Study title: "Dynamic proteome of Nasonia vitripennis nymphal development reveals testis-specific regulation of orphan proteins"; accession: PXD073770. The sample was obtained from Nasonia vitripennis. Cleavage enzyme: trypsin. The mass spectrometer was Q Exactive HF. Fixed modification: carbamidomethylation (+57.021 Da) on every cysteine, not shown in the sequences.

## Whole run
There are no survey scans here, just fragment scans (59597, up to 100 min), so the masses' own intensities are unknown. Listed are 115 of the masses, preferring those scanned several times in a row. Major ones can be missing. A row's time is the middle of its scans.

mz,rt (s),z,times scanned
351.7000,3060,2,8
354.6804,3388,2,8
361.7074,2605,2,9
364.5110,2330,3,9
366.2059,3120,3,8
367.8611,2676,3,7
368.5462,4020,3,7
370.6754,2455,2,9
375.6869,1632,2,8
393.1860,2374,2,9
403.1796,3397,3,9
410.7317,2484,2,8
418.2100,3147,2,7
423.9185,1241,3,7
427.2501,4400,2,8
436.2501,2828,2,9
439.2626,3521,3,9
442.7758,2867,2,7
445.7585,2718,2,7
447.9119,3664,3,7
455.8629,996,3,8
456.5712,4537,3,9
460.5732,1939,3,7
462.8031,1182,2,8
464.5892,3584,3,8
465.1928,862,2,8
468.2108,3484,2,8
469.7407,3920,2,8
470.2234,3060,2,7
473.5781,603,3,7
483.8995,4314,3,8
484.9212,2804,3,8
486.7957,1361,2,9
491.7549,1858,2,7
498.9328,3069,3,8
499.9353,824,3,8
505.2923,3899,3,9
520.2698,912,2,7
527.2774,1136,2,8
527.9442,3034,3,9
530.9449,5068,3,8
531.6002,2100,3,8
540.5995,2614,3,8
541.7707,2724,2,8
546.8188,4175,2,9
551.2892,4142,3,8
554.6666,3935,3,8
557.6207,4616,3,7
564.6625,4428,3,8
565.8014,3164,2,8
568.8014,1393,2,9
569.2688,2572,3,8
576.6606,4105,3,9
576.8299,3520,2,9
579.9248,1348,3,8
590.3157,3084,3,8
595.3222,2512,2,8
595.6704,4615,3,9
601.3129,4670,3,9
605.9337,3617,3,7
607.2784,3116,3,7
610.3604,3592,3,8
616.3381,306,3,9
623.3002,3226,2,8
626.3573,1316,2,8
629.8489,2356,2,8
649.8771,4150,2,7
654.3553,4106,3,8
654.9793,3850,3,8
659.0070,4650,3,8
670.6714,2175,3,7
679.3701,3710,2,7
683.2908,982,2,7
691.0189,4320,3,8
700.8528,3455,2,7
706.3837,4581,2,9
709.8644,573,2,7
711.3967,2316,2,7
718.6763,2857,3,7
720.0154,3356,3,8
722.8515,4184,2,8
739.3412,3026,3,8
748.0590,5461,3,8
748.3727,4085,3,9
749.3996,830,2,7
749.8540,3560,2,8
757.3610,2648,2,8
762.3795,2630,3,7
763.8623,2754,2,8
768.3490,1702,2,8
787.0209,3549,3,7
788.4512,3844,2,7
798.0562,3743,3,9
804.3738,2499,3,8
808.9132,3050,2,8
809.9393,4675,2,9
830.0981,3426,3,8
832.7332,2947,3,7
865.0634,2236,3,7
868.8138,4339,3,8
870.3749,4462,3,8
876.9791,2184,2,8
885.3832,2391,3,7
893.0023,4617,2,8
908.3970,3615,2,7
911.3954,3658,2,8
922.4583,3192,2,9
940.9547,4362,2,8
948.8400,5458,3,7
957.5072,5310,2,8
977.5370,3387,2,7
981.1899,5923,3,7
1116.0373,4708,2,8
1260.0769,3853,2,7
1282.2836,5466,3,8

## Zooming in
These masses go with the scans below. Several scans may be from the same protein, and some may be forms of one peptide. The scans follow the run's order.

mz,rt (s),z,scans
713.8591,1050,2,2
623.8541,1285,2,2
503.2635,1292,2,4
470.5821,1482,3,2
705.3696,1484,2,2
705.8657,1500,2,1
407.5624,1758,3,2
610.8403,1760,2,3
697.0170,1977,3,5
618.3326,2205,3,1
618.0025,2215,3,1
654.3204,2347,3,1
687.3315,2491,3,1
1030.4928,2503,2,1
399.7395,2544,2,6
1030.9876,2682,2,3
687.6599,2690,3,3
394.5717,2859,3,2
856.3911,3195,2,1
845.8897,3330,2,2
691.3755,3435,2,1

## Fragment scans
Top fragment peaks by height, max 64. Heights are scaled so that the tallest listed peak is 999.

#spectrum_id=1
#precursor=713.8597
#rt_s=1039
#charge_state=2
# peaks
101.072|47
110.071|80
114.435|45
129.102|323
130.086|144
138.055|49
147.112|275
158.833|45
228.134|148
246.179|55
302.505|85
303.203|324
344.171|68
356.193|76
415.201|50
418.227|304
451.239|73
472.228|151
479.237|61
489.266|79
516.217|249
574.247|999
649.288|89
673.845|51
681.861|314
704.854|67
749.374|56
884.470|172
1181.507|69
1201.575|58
Fragment assignments: {"y(3)": 303.20, "y(1)-H2O": 129.10, "precursor-CH4SO++": 681.86, "y(4)": 418.23, "y(1)": 147.11, "b(2)": 228.13, "y(1)-NH3": 130.09, "immonium H": 110.07, "y(5)": 489.27, "a(4)": 451.24, "precursor-H2O++": 704.85, "b(4)": 479.24, "y(7)": 749.37, "y(2)": 246.18, "immonium Q": 101.07}
Rank 1: LNNHAQM[+15.9949]IAN[+0.9840]GVK
Certainty: very high
Protein: Apolipophorins (100120378, A0A7M7G5E8)

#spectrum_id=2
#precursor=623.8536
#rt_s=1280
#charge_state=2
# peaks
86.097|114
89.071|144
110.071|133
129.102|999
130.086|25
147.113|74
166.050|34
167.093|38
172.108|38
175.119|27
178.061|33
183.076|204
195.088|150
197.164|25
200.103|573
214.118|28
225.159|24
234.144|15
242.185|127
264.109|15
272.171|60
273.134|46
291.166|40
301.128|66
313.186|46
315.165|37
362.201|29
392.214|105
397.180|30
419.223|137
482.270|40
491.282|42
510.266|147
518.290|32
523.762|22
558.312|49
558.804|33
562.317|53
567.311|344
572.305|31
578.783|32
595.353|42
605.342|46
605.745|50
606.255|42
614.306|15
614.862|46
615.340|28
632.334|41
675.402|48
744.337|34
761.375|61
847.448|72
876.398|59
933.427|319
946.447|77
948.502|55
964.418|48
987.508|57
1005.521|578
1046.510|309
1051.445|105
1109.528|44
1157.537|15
Fragment assignments: {"y(1)-H2O": 129.10, "y(11)": 1005.52, "y(12)++": 567.31, "b(2)": 242.19, "immonium L/I": 86.10, "y(4)": 392.21, "y(1)": 147.11, "y(9)": 847.45, "y(11)-H2O": 987.51, "y(10)": 948.50, "y(6)": 562.32, "y(7)": 675.40, "y(5)": 491.28, "y(3)": 291.17, "b(6)": 572.31, "precursor-NH3++": 615.34, "y(1)-NH3": 130.09, "b(2)-NH3": 225.16, "y(2)": 234.14}
Rank 1: IKGTGDIAVTGSK
Certainty: very high
Protein: Apolipophorins (100120378, A0A7M7G5E8)
Likely also present: AQLGDENVGSQK, charge 2, m/z 623.31; its peaks: b(2) 200.10, b(3) 313.19, y(3) 362.20, y(4) 419.22, y(5) 518.29, y(6) 632.33, y(7) 761.38, y(9) 933.43, y(10) 1046.51

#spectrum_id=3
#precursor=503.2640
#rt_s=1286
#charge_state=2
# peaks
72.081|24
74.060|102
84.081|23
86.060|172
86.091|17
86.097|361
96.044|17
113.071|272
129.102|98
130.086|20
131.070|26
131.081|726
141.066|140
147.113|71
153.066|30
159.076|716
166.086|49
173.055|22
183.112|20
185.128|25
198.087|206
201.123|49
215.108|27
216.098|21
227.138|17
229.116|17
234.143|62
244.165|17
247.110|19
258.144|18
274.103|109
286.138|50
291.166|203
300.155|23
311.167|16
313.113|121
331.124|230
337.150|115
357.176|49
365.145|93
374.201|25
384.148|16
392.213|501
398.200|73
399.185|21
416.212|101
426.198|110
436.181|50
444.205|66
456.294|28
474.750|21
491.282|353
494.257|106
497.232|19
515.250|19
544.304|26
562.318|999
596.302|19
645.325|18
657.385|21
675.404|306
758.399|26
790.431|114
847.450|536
Relative to scan 2, the neutral mass is about 241.18 Da lighter. The peaks in common include that scan's y(1), y(2), y(3), y(4), y(5), y(6), y(7) and y(9). Shifted by that mass: that scan's b(6) to 331.12 (b(4) here).
Fragment assignments: {"y(6)": 562.32, "a(2)": 131.08, "b(2)": 159.08, "y(9)": 847.45, "y(4)": 392.21, "immonium L/I": 86.10, "y(5)": 491.28, "y(7)": 675.40, "b(4)": 331.12, "b(3)-H2O": 198.09, "y(3)": 291.17, "b(2)-H2O": 141.07, "b(4)-H2O": 313.11, "y(8)": 790.43, "b(5)-H2O": 426.20, "internal TGD": 274.10, "precursor-H2O++": 494.26, "immonium T": 74.06, "a(5)": 416.21, "y(1)-H2O": 129.10, "y(1)": 147.11, "b(5)": 444.21, "y(2)": 234.14, "internal GDI": 286.14, "internal GDIA": 357.18, "internal VT": 201.12, "y(6)-H2O": 544.30, "y(4)-H2O": 374.20, "internal IA": 185.13, "immonium V": 72.08, "immonium K-NH3": 84.08, "internal DIA": 300.16, "internal GD": 173.06, "y(10)++": 474.75, "b(3)": 216.10, "y(1)-NH3": 130.09, "internal VT-H2O": 183.11, "b(6)-H2O": 497.23, "b(6)": 515.25, "b(7)-H2O": 596.30, "internal VTG": 258.14, "internal DI": 229.12}
Rank 1: GTGDIAVTGSK
Certainty: very high
Protein: Apolipophorins (100120378, A0A7M7G5E8)

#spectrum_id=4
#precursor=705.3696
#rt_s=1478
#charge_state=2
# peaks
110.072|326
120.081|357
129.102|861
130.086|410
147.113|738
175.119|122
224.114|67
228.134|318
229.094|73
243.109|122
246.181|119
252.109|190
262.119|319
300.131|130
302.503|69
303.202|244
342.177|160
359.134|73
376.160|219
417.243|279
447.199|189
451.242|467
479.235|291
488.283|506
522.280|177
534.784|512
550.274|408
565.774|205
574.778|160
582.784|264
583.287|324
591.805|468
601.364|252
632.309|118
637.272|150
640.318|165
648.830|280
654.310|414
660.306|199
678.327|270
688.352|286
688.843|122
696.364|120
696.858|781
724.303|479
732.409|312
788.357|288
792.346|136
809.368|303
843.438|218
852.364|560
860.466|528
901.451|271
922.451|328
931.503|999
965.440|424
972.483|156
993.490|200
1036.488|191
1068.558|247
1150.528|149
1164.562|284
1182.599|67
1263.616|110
Relative to scan 1, this peptide measures about 16.98 Da lighter. Shared peaks include that scan's b(2), b(4), y(1), y(2) and y(3). Moved by the same mass: scan 1's y(7) to 732.41.
Fragment assignments: {"y(9)": 931.50, "y(1)-H2O": 129.10, "precursor-NH3++": 696.86, "y(1)": 147.11, "y(8)": 860.47, "y(10)++": 534.78, "y(5)": 488.28, "y(11)++": 591.81, "a(4)": 451.24, "y(1)-NH3": 130.09, "b(5)": 550.27, "b(8)": 922.45, "immonium H": 110.07, "y(11)-NH3++": 583.29, "b(2)": 228.13, "y(7)": 732.41, "b(7)": 809.37, "b(4)": 479.24, "b(11)": 1164.56, "y(12)++": 648.83, "y(4)": 417.24, "b(6)": 678.33, "b(11)++": 582.78, "y(6)": 601.36, "y(10)": 1068.56, "y(3)": 303.20, "y(8)-NH3": 843.44, "b(9)": 993.49, "internal NH": 252.11, "a(5)": 522.28, "y(12)-NH3++": 640.32, "b(3)": 342.18, "b(7)-NH3": 792.35, "internal ANG": 243.11, "precursor-H2O++": 696.36, "y(2)": 246.18, "b(12)++": 632.31, "b(12)": 1263.62, "internal NN": 229.09, "internal NH-CO": 224.11, "y(11)": 1182.60}
Rank 1: LNNHAQMIANGVK
Certainty: very high
Protein: Apolipophorins (100120378, A0A7M7G5E8)

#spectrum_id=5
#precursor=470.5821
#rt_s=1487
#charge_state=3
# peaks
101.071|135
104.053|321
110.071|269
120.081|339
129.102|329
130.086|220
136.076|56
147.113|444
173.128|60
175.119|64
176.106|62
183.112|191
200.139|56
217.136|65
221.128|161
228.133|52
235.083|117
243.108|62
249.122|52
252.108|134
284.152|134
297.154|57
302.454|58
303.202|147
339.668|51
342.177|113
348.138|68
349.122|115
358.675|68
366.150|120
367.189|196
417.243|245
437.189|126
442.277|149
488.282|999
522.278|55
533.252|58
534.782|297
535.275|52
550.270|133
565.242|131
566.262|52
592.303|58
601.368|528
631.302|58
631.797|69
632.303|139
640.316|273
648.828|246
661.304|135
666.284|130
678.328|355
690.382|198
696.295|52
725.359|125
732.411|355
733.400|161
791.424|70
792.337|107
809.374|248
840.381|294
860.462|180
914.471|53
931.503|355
Same neutral mass as scan 4, in a different charge state and at about the same time. The peaks in common include scan 4's y(4), y(5), y(6), y(7), y(8), y(9), y(10)++ and y(12)++.
Fragment assignments: {"y(5)": 488.28, "y(6)": 601.37, "y(1)": 147.11, "y(7)": 732.41, "y(9)": 931.50, "b(6)": 678.33, "y(1)-H2O": 129.10, "immonium M": 104.05, "y(10)++": 534.78, "y(12)-NH3++": 640.32, "immonium H": 110.07, "b(7)": 809.37, "y(12)++": 648.83, "y(4)": 417.24, "y(1)-NH3": 130.09, "y(8)": 860.46, "y(3)": 303.20, "b(6)-NH3": 661.30, "immonium Q": 101.07, "internal NH": 252.11, "b(5)": 550.27, "internal NNHA": 437.19, "internal NNH": 366.15, "b(3)": 342.18, "b(7)-NH3": 792.34, "internal ANG": 243.11, "b(5)-NH3": 533.25, "a(2)": 200.14, "a(5)": 522.28, "y(9)-NH3": 914.47, "b(2)": 228.13, "b(6)++": 339.67}
Rank 1: LNNHAQMIANGVK
Certainty: very high
Protein: Apolipophorins (100120378, A0A7M7G5E8)

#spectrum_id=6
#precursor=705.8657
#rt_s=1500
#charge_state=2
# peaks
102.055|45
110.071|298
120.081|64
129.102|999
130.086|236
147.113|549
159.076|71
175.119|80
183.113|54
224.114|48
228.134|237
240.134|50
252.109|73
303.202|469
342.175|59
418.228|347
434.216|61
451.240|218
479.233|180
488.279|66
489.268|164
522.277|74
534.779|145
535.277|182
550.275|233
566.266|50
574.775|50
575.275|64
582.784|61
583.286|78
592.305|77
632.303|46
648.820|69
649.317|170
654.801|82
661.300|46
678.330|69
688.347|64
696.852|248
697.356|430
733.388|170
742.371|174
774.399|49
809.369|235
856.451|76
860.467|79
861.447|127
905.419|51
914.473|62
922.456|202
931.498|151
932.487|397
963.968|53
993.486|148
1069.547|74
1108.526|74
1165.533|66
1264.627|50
Compared with scan 4, the neutral mass is about 0.99 Da heavier. Shared peaks include that scan's b(4), b(5), b(6), b(7), b(8), b(9), y(1) and y(3). Moved by the same mass: that scan's b(11) to 1165.53, b(12) to 1264.63, y(4) to 418.23, y(5) to 489.27, y(7) to 733.39.
Fragment assignments: {"y(1)-H2O": 129.10, "y(1)": 147.11, "y(3)": 303.20, "precursor-NH3++": 697.36, "y(9)": 932.49, "y(4)": 418.23, "immonium H": 110.07, "precursor-H2O++": 696.85, "b(2)": 228.13, "y(1)-NH3": 130.09, "b(7)": 809.37, "b(5)": 550.28, "a(4)": 451.24, "b(8)": 922.46, "y(10)++": 535.28, "b(4)": 479.23, "y(12)++": 649.32, "y(7)": 733.39, "y(5)": 489.27, "b(9)": 993.49, "y(8)": 861.45, "y(11)++": 592.31, "b(10)": 1108.53, "y(10)": 1069.55, "a(5)": 522.28, "internal NH": 252.11, "b(6)": 678.33, "b(11)": 1165.53, "b(3)": 342.18, "b(8)-NH3": 905.42, "b(12)": 1264.63, "internal NH-CO": 224.11, "b(6)-NH3": 661.30}
Rank 1: LNNHAQMIAN[+0.9840]GVK
Certainty: very high
Protein: Apolipophorins (100120378, A0A7M7G5E8)

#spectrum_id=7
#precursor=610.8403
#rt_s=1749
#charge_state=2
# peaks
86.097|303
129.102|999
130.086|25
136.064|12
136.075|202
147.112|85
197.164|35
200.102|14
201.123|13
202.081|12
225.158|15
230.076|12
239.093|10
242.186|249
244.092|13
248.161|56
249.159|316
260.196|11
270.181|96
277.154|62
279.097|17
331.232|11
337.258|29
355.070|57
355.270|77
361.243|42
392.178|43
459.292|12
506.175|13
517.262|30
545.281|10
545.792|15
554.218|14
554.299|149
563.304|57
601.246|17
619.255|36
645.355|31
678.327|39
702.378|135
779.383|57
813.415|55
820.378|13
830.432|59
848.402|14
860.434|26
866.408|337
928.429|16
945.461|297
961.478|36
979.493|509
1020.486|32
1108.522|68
Fragment assignments: {"y(1)-H2O": 129.10, "y(9)": 979.49, "y(8)": 866.41, "immonium L/I": 86.10, "b(2)": 242.19, "y(10)++": 554.30, "y(1)": 147.11, "b(3)": 355.27, "y(5)": 563.30, "y(7)": 779.38, "y(2)": 248.16, "y(3)": 361.24, "y(6)": 678.33, "y(9)-H2O": 961.48, "b(3)-H2O": 337.26, "b(8)": 860.43, "y(1)-NH3": 130.09, "b(2)-NH3": 225.16, "y(8)-H2O": 848.40, "internal IS": 201.12}
Rank 1: IKISTDSDITK
Certainty: very high
Protein: Apolipophorins (100120378, A0A7M7G5E8)
Likely also present: IYDQGGEQALK, charge 2, m/z 611.31; its peaks: y(2) 260.20, b(2) 277.15, y(3) 331.23, b(3) 392.18, y(4) 459.29, y(6) 645.36, y(7) 702.38, y(8) 830.43, y(9) 945.46, y(10) 1108.52

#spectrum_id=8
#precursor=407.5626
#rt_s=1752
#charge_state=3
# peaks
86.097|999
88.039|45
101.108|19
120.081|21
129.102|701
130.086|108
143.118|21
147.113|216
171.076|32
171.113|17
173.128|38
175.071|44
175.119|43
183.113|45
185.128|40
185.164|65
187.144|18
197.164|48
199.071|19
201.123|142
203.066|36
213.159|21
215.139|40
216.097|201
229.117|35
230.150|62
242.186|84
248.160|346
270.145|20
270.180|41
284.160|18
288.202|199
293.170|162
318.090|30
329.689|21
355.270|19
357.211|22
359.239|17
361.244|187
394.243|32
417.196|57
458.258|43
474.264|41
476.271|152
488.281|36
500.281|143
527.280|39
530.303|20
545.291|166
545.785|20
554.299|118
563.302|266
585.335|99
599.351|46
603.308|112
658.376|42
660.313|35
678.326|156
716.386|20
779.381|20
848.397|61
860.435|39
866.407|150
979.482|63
Same neutral mass as scan 7, at another charge and at about the same time. Recurring here: scan 7's y(1), y(2), y(3), y(5), y(6), y(7), y(8) and y(10)++.
Fragment assignments: {"immonium L/I": 86.10, "y(1)-H2O": 129.10, "y(2)": 248.16, "y(5)": 563.30, "y(1)": 147.11, "y(3)": 361.24, "y(5)-H2O": 545.29, "y(6)": 678.33, "y(4)": 476.27, "y(8)": 866.41, "internal IS": 201.12, "y(10)++": 554.30, "y(1)-NH3": 130.09, "b(2)": 242.19, "y(2)-H2O": 230.15, "y(8)-H2O": 848.40, "internal ISTD": 417.20, "immonium D": 88.04, "internal IS-H2O": 183.11, "internal DS-CO": 175.07, "y(4)-H2O": 458.26, "b(6)": 658.38, "internal IT": 215.14, "b(8)": 860.44, "internal IS-CO": 173.13, "internal DS": 203.07, "y(6)-H2O": 660.31, "internal DI": 229.12, "internal DSD": 318.09, "b(6)++": 329.69, "y(7)": 779.38, "y(10)-NH3++": 545.79, "immonium K": 101.11, "b(3)": 355.27, "internal IT-CO": 187.14}
Rank 1: IKISTDSDITK
Certainty: very high
Protein: Apolipophorins (100120378, A0A7M7G5E8)

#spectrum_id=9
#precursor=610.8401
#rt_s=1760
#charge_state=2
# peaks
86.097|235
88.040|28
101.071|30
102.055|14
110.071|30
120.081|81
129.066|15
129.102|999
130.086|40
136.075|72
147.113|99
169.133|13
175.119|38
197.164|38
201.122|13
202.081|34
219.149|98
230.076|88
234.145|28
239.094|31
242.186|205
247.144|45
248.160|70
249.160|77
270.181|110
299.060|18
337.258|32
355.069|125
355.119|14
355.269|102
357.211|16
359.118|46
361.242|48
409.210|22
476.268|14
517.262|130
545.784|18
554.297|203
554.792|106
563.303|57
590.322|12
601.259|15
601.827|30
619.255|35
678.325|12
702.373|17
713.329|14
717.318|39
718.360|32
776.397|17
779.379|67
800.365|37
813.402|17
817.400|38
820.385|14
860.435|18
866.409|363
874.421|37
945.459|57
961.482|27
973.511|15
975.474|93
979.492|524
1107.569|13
The same neutral mass as scan 8, at another charge and at about the same time. Shared peaks include scan 8's y(2), y(3), y(4), y(5), y(6), y(7), y(8) and y(10)++.
Fragment assignments: {"y(1)-H2O": 129.10, "y(9)": 979.49, "y(8)": 866.41, "immonium L/I": 86.10, "b(2)": 242.19, "y(10)++": 554.30, "b(3)": 355.27, "y(1)": 147.11, "y(2)": 248.16, "y(7)": 779.38, "y(5)": 563.30, "y(3)": 361.24, "y(1)-NH3": 130.09, "b(3)-H2O": 337.26, "precursor-H2O++": 601.83, "immonium D": 88.04, "y(9)-H2O": 961.48, "b(8)": 860.44, "y(10)-NH3++": 545.78, "b(9)": 973.51, "y(4)": 476.27, "internal IS": 201.12, "y(6)": 678.33}
Rank 1: IKISTDSDITK
Certainty: very high
Protein: Apolipophorins (100120378, A0A7M7G5E8)

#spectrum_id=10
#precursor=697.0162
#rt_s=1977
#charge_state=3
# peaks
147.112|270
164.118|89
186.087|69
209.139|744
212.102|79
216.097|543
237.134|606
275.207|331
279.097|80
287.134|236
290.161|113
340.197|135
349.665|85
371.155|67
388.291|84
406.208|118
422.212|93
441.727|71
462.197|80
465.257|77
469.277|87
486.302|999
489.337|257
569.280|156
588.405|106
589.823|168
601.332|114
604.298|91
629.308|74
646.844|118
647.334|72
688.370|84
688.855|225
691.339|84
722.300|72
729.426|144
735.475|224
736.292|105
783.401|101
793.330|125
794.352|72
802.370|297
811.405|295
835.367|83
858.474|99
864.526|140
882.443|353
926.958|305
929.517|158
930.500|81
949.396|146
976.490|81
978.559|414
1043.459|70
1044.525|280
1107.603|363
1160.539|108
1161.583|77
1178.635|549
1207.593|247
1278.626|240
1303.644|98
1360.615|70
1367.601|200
Fragment assignments: {"y(4)": 486.30, "a(2)": 209.14, "b(2)": 237.13, "b(8)": 882.44, "y(2)": 275.21, "y(16)++": 926.96, "b(14)++": 802.37, "b(7)": 811.41, "y(9)": 1044.53, "y(1)": 147.11, "y(10)": 1207.59, "y(11)": 1278.63, "y(8)": 929.52, "b(5)": 569.28, "y(6)": 729.43, "internal PNK": 340.20, "b(7)++": 406.21, "y(5)": 601.33, "b(3)-H2O": 290.16, "b(10)": 1160.54, "y(7)": 858.47, "b(4)": 422.21, "y(10)++": 604.30, "y(4)-NH3": 469.28, "b(6)++": 349.67, "precursor-NH3+++": 691.34, "y(17)++": 976.49, "internal ANFE": 462.20, "internal YD": 279.10, "internal PN": 212.10, "y(8)++": 465.26, "b(8)++": 441.73, "b(12)": 1360.62, "internal AN": 186.09}
Rank 1: HVANFEIAYDAEKDPNKK
Certainty: very high
Protein: Apolipophorins (100120378, A0A7M7G5E8)

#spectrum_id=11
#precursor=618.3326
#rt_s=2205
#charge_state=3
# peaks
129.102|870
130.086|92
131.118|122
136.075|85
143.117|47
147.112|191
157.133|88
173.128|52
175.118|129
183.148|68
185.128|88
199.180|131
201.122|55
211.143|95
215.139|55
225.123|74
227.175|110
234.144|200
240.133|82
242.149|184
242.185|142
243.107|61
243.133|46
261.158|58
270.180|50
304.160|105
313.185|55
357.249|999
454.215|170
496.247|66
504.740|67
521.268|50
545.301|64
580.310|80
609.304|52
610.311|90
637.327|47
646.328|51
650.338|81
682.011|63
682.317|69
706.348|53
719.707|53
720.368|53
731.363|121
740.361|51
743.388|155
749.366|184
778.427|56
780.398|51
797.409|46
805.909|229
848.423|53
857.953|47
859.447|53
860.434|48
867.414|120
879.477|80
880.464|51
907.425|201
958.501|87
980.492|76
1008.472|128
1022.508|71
Fragment assignments: {"y(1)-H2O": 129.10, "y(15)++": 805.91, "y(2)": 234.14, "y(1)": 147.11, "y(14)++": 749.37, "b(2)": 242.19, "y(1)-NH3": 130.09, "y(6)": 650.34, "y(16)+++": 580.31, "y(8)": 879.48, "y(7)": 778.43, "y(14)-H2O++": 740.36, "b(8)": 860.43}
Rank 1: IKISTDSDITKTSIDSK at M+1
Certainty: very high
Protein: Apolipophorins (100120378, A0A7M7G5E8)

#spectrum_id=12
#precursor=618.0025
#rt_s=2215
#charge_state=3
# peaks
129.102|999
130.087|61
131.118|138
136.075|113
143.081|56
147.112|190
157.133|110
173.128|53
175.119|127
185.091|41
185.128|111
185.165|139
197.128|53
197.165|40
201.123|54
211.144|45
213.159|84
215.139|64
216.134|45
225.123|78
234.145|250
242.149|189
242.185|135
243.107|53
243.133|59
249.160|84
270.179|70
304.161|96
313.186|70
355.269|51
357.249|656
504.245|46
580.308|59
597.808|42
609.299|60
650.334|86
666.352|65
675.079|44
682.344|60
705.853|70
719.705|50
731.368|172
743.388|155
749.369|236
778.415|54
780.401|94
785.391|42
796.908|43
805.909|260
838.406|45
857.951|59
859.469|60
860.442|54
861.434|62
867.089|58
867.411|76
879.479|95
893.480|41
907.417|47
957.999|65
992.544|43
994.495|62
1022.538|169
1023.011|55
Compared with scan 7, the neutral mass is about 631.32 Da heavier. Recurring here: that scan's b(2), b(3), b(8) and y(1). Moved by the same mass: that scan's y(2) to 879.48 (y(8) here), y(3) to 992.54 (y(9) here).
Fragment assignments: {"y(1)-H2O": 129.10, "y(15)++": 805.91, "y(2)": 234.15, "y(14)++": 749.37, "y(1)": 147.11, "b(2)": 242.19, "y(8)": 879.48, "y(6)": 650.33, "y(13)++": 705.85, "y(16)-NH3++": 861.43, "y(1)-NH3": 130.09, "y(16)+++": 580.31, "b(8)": 860.44, "b(3)": 355.27, "y(2)-H2O": 216.13, "y(15)-H2O++": 796.91, "y(9)": 992.54, "y(11)++": 597.81}
Rank 1: IKISTDSDITKTSIDSK
Certainty: very high
Protein: Apolipophorins (100120378, A0A7M7G5E8)

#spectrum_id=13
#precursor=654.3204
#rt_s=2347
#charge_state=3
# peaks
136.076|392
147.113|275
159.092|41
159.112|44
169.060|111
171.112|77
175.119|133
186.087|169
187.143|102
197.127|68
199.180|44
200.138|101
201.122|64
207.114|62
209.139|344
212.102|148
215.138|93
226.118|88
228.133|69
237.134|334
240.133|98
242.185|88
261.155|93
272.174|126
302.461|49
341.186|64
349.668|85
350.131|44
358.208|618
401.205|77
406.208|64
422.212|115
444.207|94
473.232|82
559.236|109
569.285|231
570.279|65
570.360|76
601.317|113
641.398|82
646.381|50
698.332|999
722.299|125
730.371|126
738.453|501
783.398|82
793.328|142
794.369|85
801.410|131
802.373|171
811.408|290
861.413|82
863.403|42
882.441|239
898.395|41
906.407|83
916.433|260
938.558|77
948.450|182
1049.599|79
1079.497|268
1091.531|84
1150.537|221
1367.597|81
Compared with scan 10, this peptide measures about 128.09 Da lighter. Shared peaks include that scan's b(4), b(5), b(6)++, b(7), b(7)++, b(8), b(14)++ and y(1). Shifted by that mass, divided by the ion's charge: scan 10's y(4) to 358.21 (y(3) here), y(5) to 473.23 (y(4) here), y(7) to 730.37 (y(6) here), y(8)++ to 401.21 (y(7)++ here), y(9) to 916.43 (y(8) here).
Fragment assignments: {"b(6)": 698.33, "y(3)": 358.21, "immonium Y": 136.08, "a(2)": 209.14, "b(2)": 237.13, "b(7)": 811.41, "y(1)": 147.11, "y(9)": 1079.50, "y(8)": 916.43, "b(8)": 882.44, "b(5)": 569.29, "y(10)": 1150.54, "b(14)++": 802.37, "internal AN": 186.09, "internal PN": 212.10, "y(7)": 801.41, "y(6)": 730.37, "b(4)": 422.21, "internal DAEK": 444.21, "y(2)": 261.16, "b(6)++": 349.67, "y(7)-H2O": 783.40, "y(4)": 473.23, "y(7)++": 401.21, "internal VA": 171.11, "b(7)++": 406.21, "y(3)-NH3": 341.19}
Rank 1: HVANFEIAYDAEKDPNK
Certainty: very high
Protein: Apolipophorins (100120378, A0A7M7G5E8)

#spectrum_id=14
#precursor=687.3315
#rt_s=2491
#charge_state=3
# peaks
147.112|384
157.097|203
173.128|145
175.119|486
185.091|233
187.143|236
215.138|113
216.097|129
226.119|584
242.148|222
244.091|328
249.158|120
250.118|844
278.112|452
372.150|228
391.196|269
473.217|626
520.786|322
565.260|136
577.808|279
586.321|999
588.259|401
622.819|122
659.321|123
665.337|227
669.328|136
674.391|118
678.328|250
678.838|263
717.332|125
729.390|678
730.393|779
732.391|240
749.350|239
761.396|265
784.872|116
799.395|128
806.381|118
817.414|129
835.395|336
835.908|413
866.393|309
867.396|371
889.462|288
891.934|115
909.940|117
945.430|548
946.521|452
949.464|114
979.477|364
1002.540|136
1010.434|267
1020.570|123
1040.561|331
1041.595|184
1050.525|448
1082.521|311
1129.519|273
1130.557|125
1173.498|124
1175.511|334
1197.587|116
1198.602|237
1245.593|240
Fragment assignments: {"a(2)": 250.12, "b(2)": 278.11, "y(10)": 1050.53, "y(1)": 147.11, "y(9)": 979.48, "y(16)++": 835.40, "internal ADG": 244.09, "b(3)": 391.20, "y(14)++": 749.35, "internal ADGQ": 372.15, "y(8)-NH3": 799.40, "y(15)++": 784.87, "y(11)": 1197.59, "y(17)++": 891.93}
Rank 1: NYLTADGQFAYQNGKGNAK
Certainty: high
Protein: Apolipophorins (100120378, A0A7M7G5E8)

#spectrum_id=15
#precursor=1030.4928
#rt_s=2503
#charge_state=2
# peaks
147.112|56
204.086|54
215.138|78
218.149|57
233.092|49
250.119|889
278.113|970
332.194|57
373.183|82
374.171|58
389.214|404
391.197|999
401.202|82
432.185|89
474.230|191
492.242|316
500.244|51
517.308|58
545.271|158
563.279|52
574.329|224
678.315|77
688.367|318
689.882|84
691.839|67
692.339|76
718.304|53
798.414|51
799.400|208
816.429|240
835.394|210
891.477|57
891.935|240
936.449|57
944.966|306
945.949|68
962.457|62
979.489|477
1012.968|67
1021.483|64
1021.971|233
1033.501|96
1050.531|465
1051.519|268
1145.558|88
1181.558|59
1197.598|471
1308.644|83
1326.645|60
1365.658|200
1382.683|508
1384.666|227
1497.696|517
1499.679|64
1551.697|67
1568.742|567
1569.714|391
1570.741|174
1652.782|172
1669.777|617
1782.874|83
The same neutral mass as scan 14, at another charge and at about the same time. Shared peaks include scan 14's b(2), b(3), y(1), y(9), y(10), y(11), y(16)++ and y(17)++.
Fragment assignments: {"b(3)": 391.20, "b(2)": 278.11, "a(2)": 250.12, "y(16)": 1669.78, "y(15)": 1568.74, "y(14)": 1497.70, "y(13)": 1382.68, "y(9)": 979.49, "y(11)": 1197.60, "y(10)": 1050.53, "y(4)": 389.21, "y(7)": 688.37, "b(4)": 492.24, "y(8)": 816.43, "y(17)++": 891.94, "precursor-NH3++": 1021.97, "y(6)": 574.33, "y(16)++": 835.39, "y(8)-NH3": 799.40, "y(13)-NH3": 1365.66, "b(4)-H2O": 474.23, "y(16)-NH3": 1652.78, "b(5)-H2O": 545.27, "y(10)-NH3": 1033.50, "y(17)": 1782.87, "y(12)-NH3": 1308.64, "b(3)-H2O": 373.18, "internal LTAD": 401.20, "internal LT": 215.14, "b(6)": 678.32, "y(13)++ 13C": 692.34, "y(15)-NH3": 1551.70, "y(13)++": 691.84, "precursor-H2O++": 1021.48, "y(9)-NH3": 962.46, "y(5)": 517.31, "b(3)-NH3": 374.17, "y(2)": 218.15, "y(3)": 332.19, "y(1)": 147.11, "b(7)-NH3": 718.30, "b(5)": 563.28}
Rank 1: NYLTADGQFAYQNGKGNAK
Certainty: very high
Protein: Apolipophorins (100120378, A0A7M7G5E8)

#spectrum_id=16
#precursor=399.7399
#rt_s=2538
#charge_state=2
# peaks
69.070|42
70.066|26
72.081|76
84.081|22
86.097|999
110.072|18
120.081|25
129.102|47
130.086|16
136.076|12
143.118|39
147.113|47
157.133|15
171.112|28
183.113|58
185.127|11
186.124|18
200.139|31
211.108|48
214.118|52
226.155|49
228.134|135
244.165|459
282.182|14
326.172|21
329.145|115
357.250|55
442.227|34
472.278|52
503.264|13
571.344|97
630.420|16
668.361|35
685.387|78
Fragment assignments: {"immonium L/I": 86.10, "y(2)": 244.17, "b(2)": 228.13, "internal NVD": 329.15, "y(5)": 571.34, "y(6)": 685.39, "immonium V": 72.08, "y(3)": 357.25, "y(4)": 472.28, "internal NV": 214.12, "y(2)-H2O": 226.16, "b(2)-NH3": 211.11, "y(1)-H2O": 129.10, "y(1)": 147.11, "y(6)-NH3": 668.36, "b(4)": 442.23, "a(2)": 200.14, "immonium P": 70.07, "immonium K-NH3": 84.08, "internal DIP": 326.17, "internal NV-CO": 186.12, "y(1)-NH3": 130.09}
Rank 1: INVDIPK
Certainty: very high
Protein: Apolipophorins (100120378, A0A7M7G5E8)

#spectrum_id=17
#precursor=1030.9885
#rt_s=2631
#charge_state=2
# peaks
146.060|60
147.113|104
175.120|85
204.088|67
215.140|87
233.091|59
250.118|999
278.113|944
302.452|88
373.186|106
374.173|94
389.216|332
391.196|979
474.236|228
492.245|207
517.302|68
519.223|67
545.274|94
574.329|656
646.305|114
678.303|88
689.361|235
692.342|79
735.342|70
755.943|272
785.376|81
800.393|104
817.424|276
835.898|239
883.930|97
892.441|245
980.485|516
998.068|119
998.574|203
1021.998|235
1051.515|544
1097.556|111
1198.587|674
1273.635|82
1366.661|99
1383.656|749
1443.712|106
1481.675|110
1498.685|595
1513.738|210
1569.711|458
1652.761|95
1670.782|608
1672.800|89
Relative to scan 14, the neutral mass is about 0.99 Da heavier. The peaks in common include that scan's b(2), b(3) and y(1). Shifted by that mass, divided by the ion's charge: scan 14's y(9) to 980.49, y(10) to 1051.52, y(11) to 1198.59, y(15)++ to 785.38, y(16)++ to 835.90.
Fragment assignments: {"a(2)": 250.12, "b(3)": 391.20, "b(2)": 278.11, "y(13)": 1383.66, "y(11)": 1198.59, "y(6)": 574.33, "y(16)": 1670.78, "y(14)": 1498.69, "y(10)": 1051.52, "y(9)": 980.49, "y(15)": 1569.71, "y(4)": 389.22, "y(8)": 817.42, "y(17)++": 892.44, "y(16)++": 835.90, "y(7)": 689.36, "precursor-H2O++": 1022.00, "b(4)-H2O": 474.24, "b(4)": 492.25, "y(14)-NH3": 1481.68, "b(3)-H2O": 373.19, "y(8)-NH3": 800.39, "y(1)": 147.11, "y(13)-NH3": 1366.66, "y(17)-NH3++": 883.93, "y(16)-H2O": 1652.76, "b(3)-NH3": 374.17, "b(5)-H2O": 545.27, "b(6)": 678.30, "internal LT": 215.14, "y(15)++": 785.38, "y(13)++": 692.34, "b(7)": 735.34, "y(5)": 517.30}
Rank 1: NYLTADGQFAYQN[+0.9840]GKGNAK
Certainty: very high
Protein: Apolipophorins (100120378, A0A7M7G5E8)

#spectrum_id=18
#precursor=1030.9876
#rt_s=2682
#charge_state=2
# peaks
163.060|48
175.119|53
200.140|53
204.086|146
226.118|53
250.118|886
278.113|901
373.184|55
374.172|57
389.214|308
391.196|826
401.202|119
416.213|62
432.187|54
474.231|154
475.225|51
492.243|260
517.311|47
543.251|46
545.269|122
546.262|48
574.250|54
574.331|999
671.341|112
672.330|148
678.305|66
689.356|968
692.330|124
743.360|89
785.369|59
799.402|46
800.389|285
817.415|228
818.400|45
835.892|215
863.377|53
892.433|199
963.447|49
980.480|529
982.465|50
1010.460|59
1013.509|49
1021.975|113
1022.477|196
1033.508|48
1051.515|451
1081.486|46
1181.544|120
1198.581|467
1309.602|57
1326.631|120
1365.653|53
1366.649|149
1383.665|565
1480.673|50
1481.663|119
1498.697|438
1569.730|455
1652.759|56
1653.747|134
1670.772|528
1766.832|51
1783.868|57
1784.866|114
The same precursor as scan 17. The peaks in common include that scan's y(13), y(13)++, y(14), y(15), y(15)++, y(16), y(16)++ and y(17)++.
Fragment assignments: {"y(6)": 574.33, "y(7)": 689.36, "b(2)": 278.11, "a(2)": 250.12, "b(3)": 391.20, "y(13)": 1383.67, "y(9)": 980.48, "y(16)": 1670.77, "y(11)": 1198.58, "y(15)": 1569.73, "y(10)": 1051.52, "y(14)": 1498.70, "y(4)": 389.21, "y(8)-NH3": 800.39, "b(4)": 492.24, "y(8)": 817.42, "y(16)++": 835.89, "y(17)++": 892.43, "precursor-NH3++": 1022.48, "b(4)-H2O": 474.23, "y(13)-NH3": 1366.65, "y(7)-NH3": 672.33, "y(16)-NH3": 1653.75, "y(13)++": 692.33, "b(5)-H2O": 545.27, "y(11)-NH3": 1181.54, "y(12)": 1326.63, "y(14)-NH3": 1481.66, "internal LTAD": 401.20, "y(17) 13C": 1784.87, "precursor-H2O++": 1021.98, "b(6)": 678.31, "b(9)": 1010.46, "y(15)++": 785.37, "y(12)-NH3": 1309.60, "y(17)": 1783.87, "b(3)-NH3": 374.17, "y(16)-H2O": 1652.76, "b(3)-H2O": 373.18, "y(2)-H2O": 200.14, "y(17)-NH3": 1766.83, "y(14)-H2O": 1480.67, "a(9)": 982.47, "y(9)-NH3": 963.45, "b(5)-NH3": 546.26, "y(5)": 517.31, "b(10)": 1081.49}
Rank 1: NYLTADGQFAYQN[+0.9840]GKGNAK
Certainty: very high
Protein: Apolipophorins (100120378, A0A7M7G5E8)

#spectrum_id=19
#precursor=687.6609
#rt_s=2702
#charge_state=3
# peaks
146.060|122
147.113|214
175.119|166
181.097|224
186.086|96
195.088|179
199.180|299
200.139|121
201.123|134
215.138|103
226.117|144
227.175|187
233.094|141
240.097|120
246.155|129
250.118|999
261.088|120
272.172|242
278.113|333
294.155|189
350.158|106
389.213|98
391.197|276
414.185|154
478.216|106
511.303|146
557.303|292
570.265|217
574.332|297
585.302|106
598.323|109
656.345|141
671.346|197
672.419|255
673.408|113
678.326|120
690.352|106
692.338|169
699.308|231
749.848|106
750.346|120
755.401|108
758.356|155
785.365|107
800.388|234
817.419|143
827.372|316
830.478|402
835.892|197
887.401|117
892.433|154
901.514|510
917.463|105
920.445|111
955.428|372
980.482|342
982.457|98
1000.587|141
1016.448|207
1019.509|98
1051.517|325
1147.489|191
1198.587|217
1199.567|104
The same neutral mass as scan 18, in a different charge state and at about the same time. Recurring here: that scan's y(8), y(9), y(10), y(11), y(13)++, y(15)++, y(16)++ and y(17)++.
Fragment assignments: {"a(2)": 250.12, "y(9)": 980.48, "b(2)": 278.11, "y(10)": 1051.52, "y(16)-NH3++": 827.37, "y(6)": 574.33, "y(6)-NH3": 557.30, "b(3)": 391.20, "y(8)-NH3": 800.39, "y(11)": 1198.59, "y(1)": 147.11, "y(16)++": 835.89, "y(13)++": 692.34, "y(17)++": 892.43, "y(8)": 817.42, "y(2)-NH3": 201.12, "y(2)-H2O": 200.14, "y(14)++ 13C": 750.35, "b(2)-NH3": 261.09, "y(15)++": 785.37, "y(14)++": 749.85, "internal LT": 215.14, "y(4)": 389.21, "internal GQ": 186.09}
Rank 1: NYLTADGQFAYQN[+0.9840]GKGNAK
Certainty: high
Protein: Apolipophorins (100120378, A0A7M7G5E8)

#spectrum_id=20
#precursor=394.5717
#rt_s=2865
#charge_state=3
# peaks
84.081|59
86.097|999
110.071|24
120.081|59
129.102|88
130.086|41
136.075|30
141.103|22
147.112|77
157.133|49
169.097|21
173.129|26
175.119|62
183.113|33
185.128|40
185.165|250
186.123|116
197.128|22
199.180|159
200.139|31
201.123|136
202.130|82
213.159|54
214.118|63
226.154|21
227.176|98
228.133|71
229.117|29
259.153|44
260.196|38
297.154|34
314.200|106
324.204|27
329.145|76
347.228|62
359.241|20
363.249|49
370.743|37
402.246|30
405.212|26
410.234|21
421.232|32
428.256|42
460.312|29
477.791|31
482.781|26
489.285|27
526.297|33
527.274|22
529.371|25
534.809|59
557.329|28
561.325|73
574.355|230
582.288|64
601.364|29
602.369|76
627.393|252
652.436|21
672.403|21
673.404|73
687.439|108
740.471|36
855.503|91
Relative to scan 16, the neutral mass is about 383.23 Da heavier. Shared peaks include scan 16's b(2). Moved by the same mass: that scan's y(2) to 627.39 (y(5) here), y(3) to 740.47 (y(6) here), y(4) to 855.50 (y(7) here).
Fragment assignments: {"immonium L/I": 86.10, "y(5)": 627.39, "y(5)++": 314.20, "y(7)": 855.50, "internal NVD": 329.15, "b(2)": 228.13, "y(1)": 175.12, "immonium K-NH3": 84.08, "y(9)++": 534.81, "y(7)++": 428.26, "y(6)++": 370.74, "y(6)": 740.47, "y(9)-NH3++": 526.30, "a(2)": 200.14, "y(8)++": 477.79, "y(3)": 402.25}
Rank 1: INVDIPKINR
Certainty: very high
Protein: Apolipophorins (100120378, A0A7M7G5E8)

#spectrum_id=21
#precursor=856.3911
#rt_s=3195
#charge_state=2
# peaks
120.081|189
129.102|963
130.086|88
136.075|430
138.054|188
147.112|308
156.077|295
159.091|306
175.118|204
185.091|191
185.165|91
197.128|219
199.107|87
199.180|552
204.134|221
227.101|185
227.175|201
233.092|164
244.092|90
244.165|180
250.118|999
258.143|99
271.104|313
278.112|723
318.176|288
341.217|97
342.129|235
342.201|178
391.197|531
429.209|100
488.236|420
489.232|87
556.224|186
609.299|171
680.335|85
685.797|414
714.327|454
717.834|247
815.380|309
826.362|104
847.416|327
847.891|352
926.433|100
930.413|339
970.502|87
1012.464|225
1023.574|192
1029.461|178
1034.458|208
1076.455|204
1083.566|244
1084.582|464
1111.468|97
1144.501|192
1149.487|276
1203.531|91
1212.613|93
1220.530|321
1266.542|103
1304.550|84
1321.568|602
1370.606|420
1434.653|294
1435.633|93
Fragment assignments: none made
Rank 1: unidentified

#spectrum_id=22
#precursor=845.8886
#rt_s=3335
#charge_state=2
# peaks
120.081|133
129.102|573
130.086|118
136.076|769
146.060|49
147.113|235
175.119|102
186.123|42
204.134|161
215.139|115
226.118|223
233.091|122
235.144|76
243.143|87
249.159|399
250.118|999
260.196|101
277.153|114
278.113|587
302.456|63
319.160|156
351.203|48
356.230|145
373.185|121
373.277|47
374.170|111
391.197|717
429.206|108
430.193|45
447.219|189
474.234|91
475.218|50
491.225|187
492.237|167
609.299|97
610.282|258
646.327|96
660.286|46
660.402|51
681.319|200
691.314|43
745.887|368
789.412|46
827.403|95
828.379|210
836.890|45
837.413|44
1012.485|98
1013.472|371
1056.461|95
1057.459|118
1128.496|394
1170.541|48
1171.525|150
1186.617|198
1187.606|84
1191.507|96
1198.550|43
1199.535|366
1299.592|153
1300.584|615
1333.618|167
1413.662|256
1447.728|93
Against scan 18, the neutral mass is about 370.20 Da lighter. Recurring here: that scan's b(2) and b(3). Moved by the same mass: that scan's y(5) to 147.11 (y(1) here), y(6) to 204.13 (y(2) here), y(7) to 319.16 (y(3) here), y(8) to 447.22 (y(4) here), y(9) to 610.28 (y(5) here).
Fragment assignments: {"a(2)": 250.12, "immonium Y": 136.08, "b(3)": 391.20, "y(12)": 1300.58, "b(2)": 278.11, "y(1)-H2O": 129.10, "internal YL-CO": 249.16, "y(10)": 1128.50, "y(9)": 1013.47, "y(11)": 1199.54, "y(5)": 610.28, "y(13)": 1413.66, "y(1)": 147.11, "y(7)": 828.38, "y(6)": 681.32, "y(4)": 447.22, "y(2)": 204.13, "y(3)": 319.16, "immonium F": 120.08, "b(3)-H2O": 373.19, "y(1)-NH3": 130.09, "internal LT": 215.14, "internal YL": 277.15, "b(3)-NH3": 374.17, "y(4)-H2O": 429.21, "b(4)-H2O": 474.23, "b(4)-NH3": 475.22, "y(4)-NH3": 430.19, "precursor-H2O++": 836.89, "y(2)-H2O": 186.12}
Rank 1: NYLTADGQFAYQN[+0.9840]GK
Certainty: very high
Protein: Apolipophorins (100120378, A0A7M7G5E8)

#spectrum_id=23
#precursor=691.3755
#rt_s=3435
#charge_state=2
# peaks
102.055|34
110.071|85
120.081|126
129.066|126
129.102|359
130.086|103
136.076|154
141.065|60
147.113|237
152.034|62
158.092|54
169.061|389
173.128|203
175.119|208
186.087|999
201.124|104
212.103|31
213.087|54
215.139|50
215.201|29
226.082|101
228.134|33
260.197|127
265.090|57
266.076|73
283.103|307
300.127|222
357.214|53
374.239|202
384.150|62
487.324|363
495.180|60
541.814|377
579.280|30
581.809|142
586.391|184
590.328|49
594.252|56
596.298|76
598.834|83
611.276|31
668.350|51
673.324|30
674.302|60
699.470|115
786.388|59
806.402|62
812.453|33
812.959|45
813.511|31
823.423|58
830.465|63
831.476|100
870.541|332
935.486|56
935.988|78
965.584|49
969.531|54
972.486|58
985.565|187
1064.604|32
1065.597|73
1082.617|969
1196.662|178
Fragment assignments: {"b(2)": 186.09, "y(10)": 1082.62, "b(2)-NH3": 169.06, "y(10)++": 541.81, "y(4)": 487.32, "y(1)-H2O": 129.10, "y(8)": 870.54, "b(3)-NH3": 283.10, "y(1)": 147.11, "b(3)": 300.13, "y(3)": 374.24, "y(9)": 985.57, "y(5)": 586.39, "y(11)": 1196.66, "y(2)": 260.20, "y(6)": 699.47, "y(1)-NH3": 130.09, "y(11)++": 598.83, "internal PN[+0.9840]GNLV": 596.30, "y(10)-NH3": 1065.60, "internal NPN[+0.9840]G": 384.15, "b(5)-NH3": 495.18, "a(2)": 158.09, "internal PN[+0.9840]": 213.09, "y(3)-NH3": 357.21, "internal NL": 228.13, "y(7)": 813.51, "internal NP": 212.10}
Rank 1: GQNPN[+0.9840]GNLVLNLK
Certainty: very high
Protein: Apolipophorins (100120378, A0A7M7G5E8)

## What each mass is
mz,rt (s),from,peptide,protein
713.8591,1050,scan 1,LNNHAQM[+15.9949]IAN[+0.9840]GVK,Apolipophorins (A0A7M7G5E8)
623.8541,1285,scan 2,IKGTGDIAVTGSK,Apolipophorins (A0A7M7G5E8)
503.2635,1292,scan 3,GTGDIAVTGSK,Apolipophorins (A0A7M7G5E8)
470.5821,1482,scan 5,LNNHAQMIANGVK,Apolipophorins (A0A7M7G5E8)
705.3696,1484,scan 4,LNNHAQMIANGVK,Apolipophorins (A0A7M7G5E8)
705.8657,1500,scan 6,LNNHAQMIAN[+0.9840]GVK,Apolipophorins (A0A7M7G5E8)
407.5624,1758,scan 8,IKISTDSDITK,Apolipophorins (A0A7M7G5E8)
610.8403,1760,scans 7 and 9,IKISTDSDITK,Apolipophorins (A0A7M7G5E8)
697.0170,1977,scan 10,HVANFEIAYDAEKDPNKK,Apolipophorins (A0A7M7G5E8)
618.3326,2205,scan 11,IKISTDSDITKTSIDSK at M+1,Apolipophorins (A0A7M7G5E8)
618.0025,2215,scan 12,IKISTDSDITKTSIDSK,Apolipophorins (A0A7M7G5E8)
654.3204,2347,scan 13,HVANFEIAYDAEKDPNK,Apolipophorins (A0A7M7G5E8)
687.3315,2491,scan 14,NYLTADGQFAYQNGKGNAK,Apolipophorins (A0A7M7G5E8)
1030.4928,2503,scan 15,NYLTADGQFAYQNGKGNAK,Apolipophorins (A0A7M7G5E8)
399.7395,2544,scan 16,INVDIPK,Apolipophorins (A0A7M7G5E8)
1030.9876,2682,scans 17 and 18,NYLTADGQFAYQN[+0.9840]GKGNAK,Apolipophorins (A0A7M7G5E8)
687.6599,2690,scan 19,NYLTADGQFAYQN[+0.9840]GKGNAK,Apolipophorins (A0A7M7G5E8)
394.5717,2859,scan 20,INVDIPKINR,Apolipophorins (A0A7M7G5E8)
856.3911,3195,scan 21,unlabelled,-
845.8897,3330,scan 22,NYLTADGQFAYQN[+0.9840]GK,Apolipophorins (A0A7M7G5E8)
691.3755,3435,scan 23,GQNPN[+0.9840]GNLVLNLK,Apolipophorins (A0A7M7G5E8)

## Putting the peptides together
- Scans 1, 2, 3, 4, 5, 6, 7, 8, 9, 10, 11, 12, 13, 14, 15, 16, 17, 18, 19, 20, 22 and 23: 12 peptides of Apolipophorins (100120378, A0A7M7G5E8). These scans cover residues 1398-1410, 1421-1462 and 1464-1511 of its 3385 residues.